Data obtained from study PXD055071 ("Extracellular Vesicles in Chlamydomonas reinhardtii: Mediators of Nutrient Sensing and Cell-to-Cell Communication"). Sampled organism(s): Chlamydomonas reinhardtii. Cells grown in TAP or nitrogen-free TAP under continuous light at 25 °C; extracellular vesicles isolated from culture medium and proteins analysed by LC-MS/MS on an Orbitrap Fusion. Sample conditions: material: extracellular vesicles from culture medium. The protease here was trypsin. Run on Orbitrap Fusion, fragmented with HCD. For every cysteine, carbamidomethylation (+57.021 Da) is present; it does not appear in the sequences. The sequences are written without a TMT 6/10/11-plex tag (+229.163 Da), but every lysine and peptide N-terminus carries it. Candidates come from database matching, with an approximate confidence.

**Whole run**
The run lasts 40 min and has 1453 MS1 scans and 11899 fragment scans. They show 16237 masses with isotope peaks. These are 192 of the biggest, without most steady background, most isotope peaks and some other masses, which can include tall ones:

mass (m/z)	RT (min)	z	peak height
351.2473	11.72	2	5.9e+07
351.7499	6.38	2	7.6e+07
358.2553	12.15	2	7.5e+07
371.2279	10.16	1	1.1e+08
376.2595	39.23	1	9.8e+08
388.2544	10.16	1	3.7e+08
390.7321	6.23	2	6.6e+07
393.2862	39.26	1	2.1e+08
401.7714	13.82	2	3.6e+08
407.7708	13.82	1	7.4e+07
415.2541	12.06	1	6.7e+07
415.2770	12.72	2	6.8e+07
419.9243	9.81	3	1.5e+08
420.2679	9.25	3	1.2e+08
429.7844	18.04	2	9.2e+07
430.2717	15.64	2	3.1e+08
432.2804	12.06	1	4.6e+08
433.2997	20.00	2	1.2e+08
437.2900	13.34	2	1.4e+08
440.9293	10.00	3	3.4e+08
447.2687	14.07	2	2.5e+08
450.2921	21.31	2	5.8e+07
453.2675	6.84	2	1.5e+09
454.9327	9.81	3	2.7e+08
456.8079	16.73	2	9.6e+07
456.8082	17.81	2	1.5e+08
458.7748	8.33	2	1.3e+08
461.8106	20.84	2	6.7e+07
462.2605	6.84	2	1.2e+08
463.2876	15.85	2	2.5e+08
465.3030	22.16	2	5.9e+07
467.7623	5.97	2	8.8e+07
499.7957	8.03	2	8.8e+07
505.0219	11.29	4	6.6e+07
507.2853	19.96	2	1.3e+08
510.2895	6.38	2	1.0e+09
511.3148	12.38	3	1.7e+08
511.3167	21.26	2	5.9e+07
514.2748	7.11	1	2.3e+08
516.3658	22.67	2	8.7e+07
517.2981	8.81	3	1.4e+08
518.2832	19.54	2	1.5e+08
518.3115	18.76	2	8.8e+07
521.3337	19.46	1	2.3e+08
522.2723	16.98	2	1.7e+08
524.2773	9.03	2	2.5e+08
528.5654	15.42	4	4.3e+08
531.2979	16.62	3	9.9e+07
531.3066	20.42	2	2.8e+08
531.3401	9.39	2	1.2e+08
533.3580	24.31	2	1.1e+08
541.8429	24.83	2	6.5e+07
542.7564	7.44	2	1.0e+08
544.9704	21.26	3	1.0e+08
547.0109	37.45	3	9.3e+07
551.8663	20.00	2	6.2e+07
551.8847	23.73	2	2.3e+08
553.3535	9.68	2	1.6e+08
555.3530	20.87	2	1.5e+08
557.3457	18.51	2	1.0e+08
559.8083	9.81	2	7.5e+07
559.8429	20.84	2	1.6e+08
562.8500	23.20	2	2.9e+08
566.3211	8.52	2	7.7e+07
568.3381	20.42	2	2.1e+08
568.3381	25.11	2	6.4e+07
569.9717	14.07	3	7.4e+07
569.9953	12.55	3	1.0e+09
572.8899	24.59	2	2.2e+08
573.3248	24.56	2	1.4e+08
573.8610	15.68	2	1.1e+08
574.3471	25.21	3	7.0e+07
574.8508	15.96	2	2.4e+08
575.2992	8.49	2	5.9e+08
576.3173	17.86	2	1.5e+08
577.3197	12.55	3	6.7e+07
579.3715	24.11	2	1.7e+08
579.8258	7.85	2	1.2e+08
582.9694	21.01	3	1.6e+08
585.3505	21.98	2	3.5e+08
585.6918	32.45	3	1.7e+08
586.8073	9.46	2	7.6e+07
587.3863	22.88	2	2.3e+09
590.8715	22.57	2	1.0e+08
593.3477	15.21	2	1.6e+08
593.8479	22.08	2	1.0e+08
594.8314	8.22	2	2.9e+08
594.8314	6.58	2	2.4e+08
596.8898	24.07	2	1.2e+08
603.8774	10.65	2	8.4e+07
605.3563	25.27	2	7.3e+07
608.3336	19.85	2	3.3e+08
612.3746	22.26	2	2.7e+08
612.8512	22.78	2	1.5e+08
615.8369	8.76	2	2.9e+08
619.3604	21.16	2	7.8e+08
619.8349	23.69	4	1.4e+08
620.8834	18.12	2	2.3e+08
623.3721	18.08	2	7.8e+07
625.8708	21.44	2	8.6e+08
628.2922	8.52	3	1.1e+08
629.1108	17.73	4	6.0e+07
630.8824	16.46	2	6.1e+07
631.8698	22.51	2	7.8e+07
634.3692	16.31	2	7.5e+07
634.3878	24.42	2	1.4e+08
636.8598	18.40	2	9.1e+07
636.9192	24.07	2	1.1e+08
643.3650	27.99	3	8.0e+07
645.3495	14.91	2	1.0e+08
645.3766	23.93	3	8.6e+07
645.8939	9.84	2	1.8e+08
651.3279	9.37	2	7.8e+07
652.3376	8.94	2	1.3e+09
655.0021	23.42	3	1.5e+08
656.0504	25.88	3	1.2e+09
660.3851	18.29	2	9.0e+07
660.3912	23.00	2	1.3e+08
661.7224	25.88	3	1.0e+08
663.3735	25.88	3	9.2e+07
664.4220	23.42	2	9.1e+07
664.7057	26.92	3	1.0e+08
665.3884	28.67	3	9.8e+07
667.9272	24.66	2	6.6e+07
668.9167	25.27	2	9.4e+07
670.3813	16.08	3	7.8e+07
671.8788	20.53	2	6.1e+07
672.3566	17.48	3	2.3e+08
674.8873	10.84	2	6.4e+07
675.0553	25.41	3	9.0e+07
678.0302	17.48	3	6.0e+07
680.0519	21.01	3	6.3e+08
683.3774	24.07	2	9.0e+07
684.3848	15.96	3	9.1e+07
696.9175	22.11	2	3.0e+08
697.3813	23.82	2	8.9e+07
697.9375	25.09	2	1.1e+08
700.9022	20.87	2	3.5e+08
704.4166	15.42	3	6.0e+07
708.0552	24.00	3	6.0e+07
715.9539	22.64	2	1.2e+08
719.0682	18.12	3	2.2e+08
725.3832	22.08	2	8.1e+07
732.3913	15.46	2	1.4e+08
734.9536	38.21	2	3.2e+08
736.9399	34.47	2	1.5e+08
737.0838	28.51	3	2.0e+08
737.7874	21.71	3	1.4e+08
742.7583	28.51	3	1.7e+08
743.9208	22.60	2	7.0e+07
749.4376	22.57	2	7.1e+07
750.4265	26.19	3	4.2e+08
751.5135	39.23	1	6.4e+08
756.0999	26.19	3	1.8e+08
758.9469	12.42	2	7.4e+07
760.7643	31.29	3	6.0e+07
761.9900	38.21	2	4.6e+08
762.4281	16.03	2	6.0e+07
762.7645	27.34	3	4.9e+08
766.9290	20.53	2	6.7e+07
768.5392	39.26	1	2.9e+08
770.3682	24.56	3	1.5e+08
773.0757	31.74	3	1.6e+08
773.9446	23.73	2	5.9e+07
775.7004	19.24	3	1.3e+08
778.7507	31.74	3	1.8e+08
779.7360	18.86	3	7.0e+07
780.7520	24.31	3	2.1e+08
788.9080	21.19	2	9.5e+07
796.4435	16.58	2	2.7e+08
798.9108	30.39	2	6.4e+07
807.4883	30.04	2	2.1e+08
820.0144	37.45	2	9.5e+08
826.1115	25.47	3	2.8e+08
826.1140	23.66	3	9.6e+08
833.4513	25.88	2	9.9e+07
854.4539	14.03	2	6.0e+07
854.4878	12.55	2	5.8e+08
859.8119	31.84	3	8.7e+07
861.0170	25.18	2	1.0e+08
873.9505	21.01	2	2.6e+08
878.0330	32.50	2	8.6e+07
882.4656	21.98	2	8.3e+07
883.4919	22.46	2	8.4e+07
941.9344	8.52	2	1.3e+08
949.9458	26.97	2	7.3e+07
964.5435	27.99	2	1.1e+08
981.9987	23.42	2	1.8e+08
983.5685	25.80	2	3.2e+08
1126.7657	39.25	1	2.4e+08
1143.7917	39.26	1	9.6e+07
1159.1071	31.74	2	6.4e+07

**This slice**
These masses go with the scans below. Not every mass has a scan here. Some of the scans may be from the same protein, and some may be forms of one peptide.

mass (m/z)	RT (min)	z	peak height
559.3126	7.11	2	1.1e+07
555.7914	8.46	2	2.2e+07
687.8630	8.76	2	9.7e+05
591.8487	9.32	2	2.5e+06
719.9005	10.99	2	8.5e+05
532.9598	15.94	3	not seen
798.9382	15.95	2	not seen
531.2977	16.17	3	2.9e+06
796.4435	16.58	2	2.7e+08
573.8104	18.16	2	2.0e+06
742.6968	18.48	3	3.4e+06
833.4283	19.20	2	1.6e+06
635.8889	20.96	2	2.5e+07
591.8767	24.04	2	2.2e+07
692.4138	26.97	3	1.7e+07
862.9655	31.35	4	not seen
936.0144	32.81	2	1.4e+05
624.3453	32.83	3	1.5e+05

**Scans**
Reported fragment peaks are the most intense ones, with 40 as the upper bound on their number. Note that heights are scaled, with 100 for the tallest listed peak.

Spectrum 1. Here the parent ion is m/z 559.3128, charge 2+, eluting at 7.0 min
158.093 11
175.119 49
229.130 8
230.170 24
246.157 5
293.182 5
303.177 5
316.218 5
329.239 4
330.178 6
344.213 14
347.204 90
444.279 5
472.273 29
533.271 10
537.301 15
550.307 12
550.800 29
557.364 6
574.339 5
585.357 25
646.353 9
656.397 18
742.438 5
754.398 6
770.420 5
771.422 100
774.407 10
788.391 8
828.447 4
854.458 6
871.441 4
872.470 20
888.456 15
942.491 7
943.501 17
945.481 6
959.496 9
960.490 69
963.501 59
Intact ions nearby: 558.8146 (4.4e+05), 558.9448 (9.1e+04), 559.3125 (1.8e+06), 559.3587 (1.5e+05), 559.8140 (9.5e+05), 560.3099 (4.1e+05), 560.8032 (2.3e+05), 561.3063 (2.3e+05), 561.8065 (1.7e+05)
Assigned peaks:
| m/z | ion |
|---|---|
| 175.12 | y1 +R |
| 246.16 | y2 +A |
| 347.20 | y3 +T |
| 533.27 | y5 +AD |
| 646.35 | y6 +I |
| 774.41 | y7 +Q |
| 344.21 | b1 +N |
| 472.27 | b2 +Q |
| 585.36 | b3 +I |
| 656.40 | b4 +A |
| 771.42 | b5 +D |
| 872.47 | b6 +T |
| 943.50 | b7 +A |
| 158.09 | y1-NH3 |
| 229.13 | y2-NH3 |
| 330.18 | y3-NH3 |
| 754.40 | b5-NH3 |
| 854.46 | b6-H2O |
| 316.22 | a1 |
| 444.28 | a2 |
| 557.36 | a3 |
| 550.31 | precursor-H2O++ |
| 550.80 | precursor-NH3++ |
| 230.17 | cleaved tag |
Peptide call: NQIADTAR (99%)

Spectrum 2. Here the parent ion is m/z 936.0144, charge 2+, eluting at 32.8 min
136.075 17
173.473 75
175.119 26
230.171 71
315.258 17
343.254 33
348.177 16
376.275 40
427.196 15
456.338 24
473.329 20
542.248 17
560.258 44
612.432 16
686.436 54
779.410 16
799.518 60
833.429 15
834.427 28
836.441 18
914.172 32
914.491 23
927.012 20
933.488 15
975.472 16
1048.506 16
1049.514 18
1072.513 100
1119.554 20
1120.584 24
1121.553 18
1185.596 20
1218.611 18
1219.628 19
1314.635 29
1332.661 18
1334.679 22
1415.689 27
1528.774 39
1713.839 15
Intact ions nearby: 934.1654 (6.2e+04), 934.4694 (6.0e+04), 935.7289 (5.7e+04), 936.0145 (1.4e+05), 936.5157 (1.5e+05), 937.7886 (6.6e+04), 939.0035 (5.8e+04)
Assigned peaks:
| m/z | ion |
|---|---|
| 175.12 | y1 +R |
| 975.47 | y10 |
| 1072.51 | y11 +P |
| 1185.60 | y12 +L |
| 1314.64 | y13 +E |
| 1415.69 | y14 +T |
| 1528.77 | y15 +L |
| 343.25 | b1 +L |
| 456.34 | b2 +L |
| 686.44 | b4 +TE |
| 799.52 | b5 +L |
| 427.20 | y4-NH3 |
| 315.26 | a1 |
| 927.01 | precursor-H2O++ |
| 230.17 | cleaved tag |
Peptide call: LLTELPGFNAAAPGDR (90%)

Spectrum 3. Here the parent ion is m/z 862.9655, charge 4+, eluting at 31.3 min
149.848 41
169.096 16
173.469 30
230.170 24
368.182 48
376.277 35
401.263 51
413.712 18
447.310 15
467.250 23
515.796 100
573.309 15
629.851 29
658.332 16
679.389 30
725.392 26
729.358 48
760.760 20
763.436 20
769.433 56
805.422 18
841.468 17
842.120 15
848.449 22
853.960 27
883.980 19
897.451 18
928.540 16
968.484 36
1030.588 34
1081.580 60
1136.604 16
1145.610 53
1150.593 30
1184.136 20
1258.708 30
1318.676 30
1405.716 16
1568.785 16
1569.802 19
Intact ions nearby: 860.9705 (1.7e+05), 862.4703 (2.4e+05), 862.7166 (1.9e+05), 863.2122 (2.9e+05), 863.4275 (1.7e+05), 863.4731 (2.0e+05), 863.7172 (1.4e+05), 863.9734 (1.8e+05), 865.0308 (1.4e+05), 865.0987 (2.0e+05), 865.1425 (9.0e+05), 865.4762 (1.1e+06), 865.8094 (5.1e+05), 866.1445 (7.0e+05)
Assigned peaks:
| m/z | ion |
|---|---|
| 725.39 | y7 |
| 1150.59 | y11 |
| 1318.68 | y13 +PA |
| 1405.72 | y14 +S |
| 658.33 | b4 |
| 729.36 | b5 +A |
| 897.45 | b7 +PA |
| 968.48 | b8 +A |
| 1081.58 | b9 +L |
| 230.17 | cleaved tag |
Peptide call: SDPEAPAALPPPSVTAIVVSPAPEQAPGEAPVR via the M+2 peak (90%)

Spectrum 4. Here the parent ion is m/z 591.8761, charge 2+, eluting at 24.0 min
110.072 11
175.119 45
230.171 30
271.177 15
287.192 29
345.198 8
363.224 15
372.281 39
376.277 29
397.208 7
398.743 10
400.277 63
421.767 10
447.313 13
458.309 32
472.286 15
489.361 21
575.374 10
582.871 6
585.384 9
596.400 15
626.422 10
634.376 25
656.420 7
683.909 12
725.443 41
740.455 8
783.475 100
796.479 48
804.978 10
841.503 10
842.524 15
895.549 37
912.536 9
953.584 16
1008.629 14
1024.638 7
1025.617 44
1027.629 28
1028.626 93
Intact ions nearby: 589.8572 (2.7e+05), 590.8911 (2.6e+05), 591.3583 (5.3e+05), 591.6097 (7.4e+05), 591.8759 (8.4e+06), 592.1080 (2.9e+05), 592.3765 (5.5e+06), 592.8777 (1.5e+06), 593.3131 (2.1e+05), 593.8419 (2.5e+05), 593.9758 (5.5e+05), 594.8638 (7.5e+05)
Assigned peaks:
| m/z | ion |
|---|---|
| 175.12 | y1 +R |
| 458.31 | y4 +AVI |
| 783.48 | y7 +PVE |
| 287.19 | b1 +G |
| 400.28 | b2 +I |
| 596.40 | b4 +PV |
| 725.44 | b5 +E |
| 796.48 | b6 +A |
| 895.55 | b7 +V |
| 1008.63 | b8 +I |
| 271.18 | y2-NH3 |
| 372.28 | a2 |
| 582.87 | precursor-H2O++ |
| 397.21 | int PVEA |
| 230.17 | cleaved tag |
Peptide call: GIPVEAVIR (99%)

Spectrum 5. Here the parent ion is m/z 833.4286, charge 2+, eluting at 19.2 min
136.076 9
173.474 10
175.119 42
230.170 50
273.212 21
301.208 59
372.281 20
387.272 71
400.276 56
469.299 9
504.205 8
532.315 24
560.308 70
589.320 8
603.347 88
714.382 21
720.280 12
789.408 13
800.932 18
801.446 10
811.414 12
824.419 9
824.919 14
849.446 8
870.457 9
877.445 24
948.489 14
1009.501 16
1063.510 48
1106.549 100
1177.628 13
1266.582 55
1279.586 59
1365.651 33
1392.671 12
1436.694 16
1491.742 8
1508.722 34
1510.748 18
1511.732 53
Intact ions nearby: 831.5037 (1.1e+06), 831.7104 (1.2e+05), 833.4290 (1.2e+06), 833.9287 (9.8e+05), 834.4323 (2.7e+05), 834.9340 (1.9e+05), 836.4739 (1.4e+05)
Assigned peaks:
| m/z | ion |
|---|---|
| 175.12 | y1 +R |
| 387.27 | y3 +LV |
| 603.35 | y5 +TD |
| 789.41 | y7 +AD |
| 1009.50 | y9 +GY |
| 1106.55 | y10 +P |
| 1266.58 | y11 +C |
| 1365.65 | y12 +V |
| 301.21 | b1 +A |
| 400.28 | b2 +V |
| 560.31 | b3 +C |
| 714.38 | b5 +PG |
| 877.45 | b6 +Y |
| 948.49 | b7 +A |
| 1063.51 | b8 +D |
| 1279.59 | b10 +TD |
| 1392.67 | b11 +L |
| 1491.74 | b12 +V |
| 273.21 | a1 |
| 372.28 | a2 |
| 532.32 | a3 |
| 849.45 | a6 |
| 824.42 | precursor-H2O++ |
| 824.92 | precursor-NH3++ |
| 136.08 | imm Y |
| 230.17 | cleaved tag |
Peptide call: AVCPGYADTDLVR (99%)

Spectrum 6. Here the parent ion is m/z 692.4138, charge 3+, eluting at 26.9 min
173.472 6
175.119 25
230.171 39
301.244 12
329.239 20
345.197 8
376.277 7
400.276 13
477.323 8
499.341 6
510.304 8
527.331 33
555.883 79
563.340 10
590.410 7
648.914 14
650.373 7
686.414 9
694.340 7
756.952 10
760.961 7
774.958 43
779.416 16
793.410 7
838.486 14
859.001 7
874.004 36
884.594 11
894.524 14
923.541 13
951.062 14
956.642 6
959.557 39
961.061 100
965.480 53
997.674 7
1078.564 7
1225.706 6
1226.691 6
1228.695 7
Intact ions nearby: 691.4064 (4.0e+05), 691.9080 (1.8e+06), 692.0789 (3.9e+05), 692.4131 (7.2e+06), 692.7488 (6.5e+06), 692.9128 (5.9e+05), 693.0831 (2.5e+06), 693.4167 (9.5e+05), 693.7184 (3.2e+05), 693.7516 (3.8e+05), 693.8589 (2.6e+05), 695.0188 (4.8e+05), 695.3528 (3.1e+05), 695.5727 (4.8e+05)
Assigned peaks:
| m/z | ion |
|---|---|
| 175.12 | y1 +R |
| 527.33 | y5 |
| 884.59 | y6 +K |
| 997.67 | y7 +L |
| 499.34 | y7++ |
| 555.88 | y8++ +L |
| 648.91 | y10++ +AD |
| 756.95 | y12++ +SE |
| 838.49 | y13++ +Y |
| 874.00 | y14++ +A |
| 329.24 | b1 +V |
| 400.28 | b2 +A |
| 563.34 | b3 +Y |
| 650.37 | b4 +S |
| 779.42 | b5 +E |
| 965.48 | b7 +AD |
| 1078.56 | b8 +L |
| 774.96 | b10++ +LK |
| 859.00 | b12++ +PA |
| 894.52 | b13++ +A |
| 951.06 | b14++ +I |
| 510.30 | y5-NH3 |
| 301.24 | a1 |
| 686.41 | precursor-H2O+++ |
| 230.17 | cleaved tag |
Peptide call: VAYSEADLLKPAAIR (99%)

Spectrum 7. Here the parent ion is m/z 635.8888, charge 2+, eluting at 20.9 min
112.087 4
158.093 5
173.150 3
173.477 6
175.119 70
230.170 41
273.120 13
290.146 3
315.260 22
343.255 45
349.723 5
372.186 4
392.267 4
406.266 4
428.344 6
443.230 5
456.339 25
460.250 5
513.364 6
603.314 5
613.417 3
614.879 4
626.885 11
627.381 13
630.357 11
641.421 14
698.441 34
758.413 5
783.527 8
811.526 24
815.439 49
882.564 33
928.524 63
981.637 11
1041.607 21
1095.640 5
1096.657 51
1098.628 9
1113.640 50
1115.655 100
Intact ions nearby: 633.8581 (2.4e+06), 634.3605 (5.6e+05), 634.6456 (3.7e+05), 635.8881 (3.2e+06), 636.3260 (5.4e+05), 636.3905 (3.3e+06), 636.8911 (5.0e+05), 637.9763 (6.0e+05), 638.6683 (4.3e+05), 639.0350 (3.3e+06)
Assigned peaks:
| m/z | ion |
|---|---|
| 175.12 | y1 +R |
| 290.15 | y2 +D |
| 460.25 | y4 +AV |
| 630.36 | y6 +GI |
| 758.41 | y7 +Q |
| 815.44 | y8 +G |
| 928.52 | y9 +I |
| 343.26 | b1 +L |
| 456.34 | b2 +I |
| 513.36 | b3 +G |
| 641.42 | b4 +Q |
| 698.44 | b5 +G |
| 811.53 | b6 +I |
| 882.56 | b7 +A |
| 981.64 | b8 +V |
| 1096.66 | b9 +D |
| 158.09 | y1-NH3 |
| 273.12 | y2-NH3 |
| 372.19 | y3-NH3 |
| 443.23 | y4-NH3 |
| 315.26 | a1 |
| 428.34 | a2 |
| 783.53 | a6 |
| 626.89 | precursor-H2O++ |
| 627.38 | precursor-NH3++ |
| 112.09 | imm R-NH3 |
| 230.17 | cleaved tag |
Peptide call: LIGQGIAVDR (99%)

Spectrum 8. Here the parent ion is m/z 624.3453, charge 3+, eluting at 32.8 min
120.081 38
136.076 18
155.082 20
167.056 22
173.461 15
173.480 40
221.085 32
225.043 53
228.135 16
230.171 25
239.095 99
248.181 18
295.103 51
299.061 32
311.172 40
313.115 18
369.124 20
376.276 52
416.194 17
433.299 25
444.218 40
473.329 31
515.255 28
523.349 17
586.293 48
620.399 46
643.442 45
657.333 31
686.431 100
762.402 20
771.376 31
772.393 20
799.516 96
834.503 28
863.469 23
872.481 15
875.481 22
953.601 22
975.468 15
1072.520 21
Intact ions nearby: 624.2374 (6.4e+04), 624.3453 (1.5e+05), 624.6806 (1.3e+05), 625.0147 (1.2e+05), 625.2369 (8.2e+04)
The same neutral mass as scan 2, at another charge and at about the same time. Shared peaks include scan 2's b4, b5, y10 and y11.
Assigned peaks:
| m/z | ion |
|---|---|
| 444.22 | y4 |
| 515.26 | y5 +A |
| 586.29 | y6 +A |
| 657.33 | y7 +A |
| 771.38 | y8 +N |
| 975.47 | y10 +GF |
| 1072.52 | y11 +P |
| 686.43 | b4 |
| 799.52 | b5 +L |
| 311.17 | int AAAP |
| 416.19 | int PGFN |
| 120.08 | imm F |
| 230.17 | cleaved tag |
Peptide call: LLTELPGFNAAAPGDR (99%)

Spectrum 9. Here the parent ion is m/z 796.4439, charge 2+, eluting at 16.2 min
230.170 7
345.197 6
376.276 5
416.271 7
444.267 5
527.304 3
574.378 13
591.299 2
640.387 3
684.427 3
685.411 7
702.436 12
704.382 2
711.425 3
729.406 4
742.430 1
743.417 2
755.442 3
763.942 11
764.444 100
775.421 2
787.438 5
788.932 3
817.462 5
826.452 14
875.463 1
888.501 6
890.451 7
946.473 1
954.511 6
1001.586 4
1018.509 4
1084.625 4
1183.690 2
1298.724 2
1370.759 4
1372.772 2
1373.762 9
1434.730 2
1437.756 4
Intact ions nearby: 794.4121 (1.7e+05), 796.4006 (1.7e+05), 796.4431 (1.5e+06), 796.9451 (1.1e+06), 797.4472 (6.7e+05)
Assigned peaks:
| m/z | ion |
|---|---|
| 376.28 | y1 +K |
| 574.38 | y3 +PT |
| 702.44 | y4 +Q |
| 817.46 | y5 +D |
| 888.50 | y6 +A |
| 1001.59 | y7 +L |
| 345.20 | b1 +D |
| 444.27 | b2 +V |
| 591.30 | b3 +M[+15.9949] |
| 704.38 | b4 +L |
| 775.42 | b5 +A |
| 890.45 | b6 +D |
| 1018.51 | b7 +Q |
| 684.43 | y4-H2O |
| 685.41 | y4-NH3 |
| 1084.63 | y8-CH4SO |
| 1183.69 | y9-CH4SO |
| 527.30 | b3-CH4SO |
| 640.39 | b4-CH4SO |
| 711.43 | b5-CH4SO |
| 826.45 | b6-CH4SO |
| 954.51 | b7-CH4SO |
| 416.27 | a2 |
| 764.44 | precursor-CH4SO++ |
| 787.44 | precursor-H2O++ |
| 230.17 | cleaved tag |
Peptide call: DVM[+15.9949]LADQPTK (99%)

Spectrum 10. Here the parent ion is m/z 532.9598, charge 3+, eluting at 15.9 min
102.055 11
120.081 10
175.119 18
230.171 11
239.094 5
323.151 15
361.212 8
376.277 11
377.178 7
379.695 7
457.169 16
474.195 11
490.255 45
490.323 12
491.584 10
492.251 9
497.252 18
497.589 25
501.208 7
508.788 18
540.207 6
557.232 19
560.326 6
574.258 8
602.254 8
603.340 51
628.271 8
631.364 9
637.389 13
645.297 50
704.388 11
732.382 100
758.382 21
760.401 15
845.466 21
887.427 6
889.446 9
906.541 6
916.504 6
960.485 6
Assigned peaks:
| m/z | ion |
|---|---|
| 376.28 | y1 +K |
| 490.32 | y2 +N |
| 637.39 | y3 +F |
| 560.33 | b3 +TQT |
| 631.36 | b4 +A |
| 760.40 | b5 +E |
| 889.45 | b6 +E |
| 960.49 | b7 +A |
| 102.06 | imm E |
| 120.08 | imm F |
| 230.17 | cleaved tag |
Peptide call: TQTAEEAFNK (90%)

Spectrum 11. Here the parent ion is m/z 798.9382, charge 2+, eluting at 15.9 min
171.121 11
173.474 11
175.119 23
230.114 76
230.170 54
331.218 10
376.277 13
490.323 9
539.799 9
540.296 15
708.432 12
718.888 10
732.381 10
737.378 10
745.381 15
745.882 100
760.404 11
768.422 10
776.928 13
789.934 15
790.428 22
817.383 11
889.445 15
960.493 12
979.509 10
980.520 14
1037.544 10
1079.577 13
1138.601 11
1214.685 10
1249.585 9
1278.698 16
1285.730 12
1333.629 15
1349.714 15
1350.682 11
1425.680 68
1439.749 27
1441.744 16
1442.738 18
The same neutral mass as scan 10, in a different charge state and at about the same time. Shared peaks include scan 10's b5, b6, b7, y1 and y2.
Assigned peaks:
| m/z | ion |
|---|---|
| 376.28 | y1 +K |
| 490.32 | y2 +N |
| 708.43 | y4 +AF |
| 1037.54 | y7 +AEE |
| 1138.60 | y8 +T |
| 331.22 | b1 +T |
| 760.40 | b5 |
| 889.45 | b6 +E |
| 960.49 | b7 +A |
| 789.93 | precursor-H2O++ |
| 790.43 | precursor-NH3++ |
| 230.17 | cleaved tag |
Peptide call: TQTAEEAFNK (99%)

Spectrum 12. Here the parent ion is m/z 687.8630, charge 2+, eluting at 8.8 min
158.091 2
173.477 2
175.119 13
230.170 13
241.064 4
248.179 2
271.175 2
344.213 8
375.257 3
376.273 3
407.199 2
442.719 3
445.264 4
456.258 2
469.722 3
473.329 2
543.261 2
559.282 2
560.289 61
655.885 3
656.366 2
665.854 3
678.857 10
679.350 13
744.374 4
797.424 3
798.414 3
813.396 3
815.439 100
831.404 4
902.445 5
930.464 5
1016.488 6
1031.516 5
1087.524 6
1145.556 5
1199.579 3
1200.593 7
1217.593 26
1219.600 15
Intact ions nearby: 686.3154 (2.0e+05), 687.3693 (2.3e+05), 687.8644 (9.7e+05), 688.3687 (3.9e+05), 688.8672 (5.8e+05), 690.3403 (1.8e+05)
Assigned peaks:
| m/z | ion |
|---|---|
| 175.12 | y1 +R |
| 815.44 | y8 |
| 930.46 | y9 +D |
| 1031.52 | y10 +T |
| 344.21 | b1 +N |
| 445.26 | b2 +T |
| 560.29 | b3 +D |
| 744.37 | b5 +PS |
| 831.40 | b6 +S |
| 902.45 | b7 +A |
| 1016.49 | b8 +N |
| 1087.52 | b9 +A |
| 158.09 | y1-NH3 |
| 271.18 | y2-NH3 |
| 456.26 | y4-NH3 |
| 797.42 | y8-H2O |
| 798.41 | y8-NH3 |
| 543.26 | b3-NH3 |
| 813.40 | b6-H2O |
| 678.86 | precursor-H2O++ |
| 679.35 | precursor-NH3++ |
| 230.17 | cleaved tag |
Peptide call: NTDPSSANALR (99%)

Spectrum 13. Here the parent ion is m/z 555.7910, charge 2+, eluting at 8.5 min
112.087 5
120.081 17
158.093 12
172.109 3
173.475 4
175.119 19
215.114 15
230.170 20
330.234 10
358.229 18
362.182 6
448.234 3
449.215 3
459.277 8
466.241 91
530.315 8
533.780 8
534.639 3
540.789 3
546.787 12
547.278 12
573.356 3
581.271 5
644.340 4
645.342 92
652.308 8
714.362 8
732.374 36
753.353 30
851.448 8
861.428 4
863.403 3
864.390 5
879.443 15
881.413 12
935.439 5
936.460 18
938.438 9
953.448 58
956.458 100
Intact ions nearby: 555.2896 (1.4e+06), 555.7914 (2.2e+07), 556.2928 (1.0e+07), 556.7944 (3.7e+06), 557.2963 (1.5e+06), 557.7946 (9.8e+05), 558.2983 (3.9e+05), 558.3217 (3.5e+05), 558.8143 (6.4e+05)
Assigned peaks:
| m/z | ion |
|---|---|
| 175.12 | y1 +R |
| 466.24 | y4 +SFG |
| 581.27 | y5 +D |
| 652.31 | y6 +A |
| 753.35 | y7 +T |
| 358.23 | b1 +Q |
| 459.28 | b2 +T |
| 530.32 | b3 +A |
| 645.34 | b4 +D |
| 732.37 | b5 +S |
| 879.44 | b6 +F |
| 936.46 | b7 +G |
| 158.09 | y1-NH3 |
| 215.11 | y2-NH3 |
| 362.18 | y3-NH3 |
| 448.23 | y4-H2O |
| 449.22 | y4-NH3 |
| 714.36 | b5-H2O |
| 861.43 | b6-H2O |
| 330.23 | a1 |
| 851.45 | a6 |
| 546.79 | precursor-H2O++ |
| 547.28 | precursor-NH3++ |
| 112.09 | imm R-NH3 |
| 120.08 | imm F |
| 230.17 | cleaved tag |
Peptide call: QTADSFGR (99%)

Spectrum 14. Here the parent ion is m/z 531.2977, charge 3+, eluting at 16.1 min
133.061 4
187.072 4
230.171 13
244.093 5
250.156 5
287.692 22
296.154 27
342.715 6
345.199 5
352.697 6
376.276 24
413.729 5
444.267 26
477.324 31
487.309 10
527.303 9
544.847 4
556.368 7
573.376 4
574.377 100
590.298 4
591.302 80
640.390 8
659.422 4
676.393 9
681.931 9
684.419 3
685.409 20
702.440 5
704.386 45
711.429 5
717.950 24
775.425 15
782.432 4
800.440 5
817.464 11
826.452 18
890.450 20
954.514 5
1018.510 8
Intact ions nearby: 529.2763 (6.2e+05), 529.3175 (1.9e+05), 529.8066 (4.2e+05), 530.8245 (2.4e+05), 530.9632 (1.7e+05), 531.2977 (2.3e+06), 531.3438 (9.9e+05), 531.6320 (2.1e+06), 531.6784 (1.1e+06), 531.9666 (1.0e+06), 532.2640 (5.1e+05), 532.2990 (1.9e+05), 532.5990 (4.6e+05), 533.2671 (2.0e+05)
Same neutral mass as scan 9, in a different charge state and at about the same time. Shared peaks include that scan's b4, b5, b6, b7, y1, y3, y4 and y5.
Assigned peaks:
| m/z | ion |
|---|---|
| 376.28 | y1 +K |
| 477.32 | y2 +T |
| 574.38 | y3 +P |
| 287.69 | y3++ |
| 702.44 | y4 +Q |
| 817.46 | y5 +D |
| 345.20 | b1 +D |
| 444.27 | b2 +V |
| 591.30 | b3 +M[+15.9949] |
| 704.39 | b4 +L |
| 775.43 | b5 +A |
| 890.45 | b6 +D |
| 1018.51 | b7 +Q |
| 556.37 | y3-H2O |
| 684.42 | y4-H2O |
| 685.41 | y4-NH3 |
| 342.72 | y4-H2O++ |
| 800.44 | y5-NH3 |
| 527.30 | b3-CH4SO |
| 640.39 | b4-CH4SO |
| 711.43 | b5-CH4SO |
| 826.45 | b6-CH4SO |
| 954.51 | b7-CH4SO |
| 676.39 | a4 |
| 187.07 | int AD |
| 244.09 | int DQ |
| 230.17 | cleaved tag |
Peptide call: DVM[+15.9949]LADQPTK (99%)

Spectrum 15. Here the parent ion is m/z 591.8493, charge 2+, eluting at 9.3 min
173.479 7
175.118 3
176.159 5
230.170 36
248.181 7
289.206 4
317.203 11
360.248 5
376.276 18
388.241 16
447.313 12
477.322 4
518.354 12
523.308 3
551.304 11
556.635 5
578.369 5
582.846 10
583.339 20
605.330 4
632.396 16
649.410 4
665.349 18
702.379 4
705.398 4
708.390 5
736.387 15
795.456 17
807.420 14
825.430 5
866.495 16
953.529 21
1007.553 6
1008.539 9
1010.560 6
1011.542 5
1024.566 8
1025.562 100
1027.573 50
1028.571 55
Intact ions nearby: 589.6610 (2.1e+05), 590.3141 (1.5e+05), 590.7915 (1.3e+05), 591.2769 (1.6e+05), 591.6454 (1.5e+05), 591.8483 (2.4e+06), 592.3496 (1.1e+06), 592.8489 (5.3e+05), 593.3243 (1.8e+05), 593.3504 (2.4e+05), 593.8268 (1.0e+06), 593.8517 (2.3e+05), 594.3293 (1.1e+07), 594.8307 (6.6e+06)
Assigned peaks:
| m/z | ion |
|---|---|
| 376.28 | y1 +K |
| 447.31 | y2 +A |
| 518.35 | y3 +A |
| 632.40 | y4 +N |
| 795.46 | y5 +Y |
| 866.50 | y6 +A |
| 317.20 | b1 +S |
| 388.24 | b2 +A |
| 551.30 | b3 +Y |
| 665.35 | b4 +N |
| 736.39 | b5 +A |
| 807.42 | b6 +A |
| 289.21 | a1 |
| 360.25 | a2 |
| 523.31 | a3 |
| 708.39 | a5 |
| 582.85 | precursor-H2O++ |
| 583.34 | precursor-NH3++ |
| 230.17 | cleaved tag |
Peptide call: SAYNAAK (99%)

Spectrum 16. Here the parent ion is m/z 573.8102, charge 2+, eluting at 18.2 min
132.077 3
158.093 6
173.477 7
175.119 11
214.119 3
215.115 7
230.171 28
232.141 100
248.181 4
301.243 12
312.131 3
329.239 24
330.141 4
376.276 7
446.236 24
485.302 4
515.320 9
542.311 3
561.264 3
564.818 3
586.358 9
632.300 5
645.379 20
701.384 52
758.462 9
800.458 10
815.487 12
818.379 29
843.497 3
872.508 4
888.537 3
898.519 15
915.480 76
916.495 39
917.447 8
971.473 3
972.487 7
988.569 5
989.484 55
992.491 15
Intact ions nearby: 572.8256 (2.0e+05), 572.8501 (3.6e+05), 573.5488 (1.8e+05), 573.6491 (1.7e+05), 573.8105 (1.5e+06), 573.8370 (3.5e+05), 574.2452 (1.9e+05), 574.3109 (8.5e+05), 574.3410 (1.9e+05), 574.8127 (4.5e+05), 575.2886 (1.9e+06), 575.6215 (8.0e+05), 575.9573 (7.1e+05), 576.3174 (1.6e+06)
Assigned peaks:
| m/z | ion |
|---|---|
| 175.12 | y1 +R |
| 232.14 | y2 +G |
| 446.24 | y4 +VD |
| 561.26 | y5 +D |
| 632.30 | y6 +A |
| 818.38 | y7 +W |
| 329.24 | b1 +V |
| 515.32 | b2 +W |
| 586.36 | b3 +A |
| 701.38 | b4 +D |
| 800.46 | b5 +V |
| 915.48 | b6 +D |
| 158.09 | y1-NH3 |
| 215.12 | y2-NH3 |
| 330.14 | y3-NH3 |
| 301.24 | a1 |
| 230.17 | cleaved tag |
Peptide call: VWADVDGR (99%)

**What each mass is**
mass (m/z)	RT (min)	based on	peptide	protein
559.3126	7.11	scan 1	NQIADTAR	3-oxoacyl-[acyl-carrier-protein] reductase (A8JDL8)
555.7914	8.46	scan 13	QTADSFGR	3-oxoacyl-[acyl-carrier-protein] reductase (A8JDL8)
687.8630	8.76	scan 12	NTDPSSANALR	Plastid-encoded RNA polymerase subunit alpha (A0A2K3D929)
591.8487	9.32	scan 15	SAYNAAK	3-oxoacyl-[acyl-carrier-protein] reductase (A8JDL8)
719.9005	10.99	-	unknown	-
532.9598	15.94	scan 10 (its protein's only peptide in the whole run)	TQTAEEAFNK	HEMB (rests on one peptide)
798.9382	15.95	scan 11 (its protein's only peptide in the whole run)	TQTAEEAFNK	HEMB (rests on one peptide)
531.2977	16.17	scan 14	DVM[+15.9949]LADQPTK	3-oxoacyl-[acyl-carrier-protein] reductase (A8JDL8)
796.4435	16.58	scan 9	DVM[+15.9949]LADQPTK	3-oxoacyl-[acyl-carrier-protein] reductase (A8JDL8)
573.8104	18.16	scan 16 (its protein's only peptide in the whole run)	VWADVDGR	Uncharacterized protein (A0A2K3DJP6) (rests on one peptide)
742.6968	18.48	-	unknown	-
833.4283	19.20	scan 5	AVCPGYADTDLVR	3-oxoacyl-[acyl-carrier-protein] reductase (A8JDL8)
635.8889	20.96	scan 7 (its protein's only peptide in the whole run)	LIGQGIAVDR	BAR domain-containing protein (A0A2K3CT21) (rests on one peptide)
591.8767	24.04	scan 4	GIPVEAVIR	3-oxoacyl-[acyl-carrier-protein] reductase (A8JDL8)
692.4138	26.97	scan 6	VAYSEADLLKPAAIR	3-oxoacyl-[acyl-carrier-protein] reductase (A8JDL8)
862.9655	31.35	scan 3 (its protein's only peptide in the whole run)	SDPEAPAALPPPSVTAIVVSPAPEQAPGEAPVR via the M+2 peak	Calx-beta domain-containing protein (A0A2K3D8M1) (rests on one peptide)
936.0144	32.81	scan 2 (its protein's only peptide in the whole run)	LLTELPGFNAAAPGDR	Importin N-terminal domain-containing protein (A0A2K3CUQ9) (rests on one peptide)
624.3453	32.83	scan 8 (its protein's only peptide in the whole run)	LLTELPGFNAAAPGDR	Importin N-terminal domain-containing protein (A0A2K3CUQ9) (rests on one peptide)

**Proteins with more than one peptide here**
- Scans 1, 4, 5, 6, 9, 13, 14 and 15: 7 peptides of 3-oxoacyl-[acyl-carrier-protein] reductase (CHLRE_12g495850v5, A8JDL8). These scans cover residues 63-77, 82-89, 159-165, 188-208 and 211-229 of its 266 residues.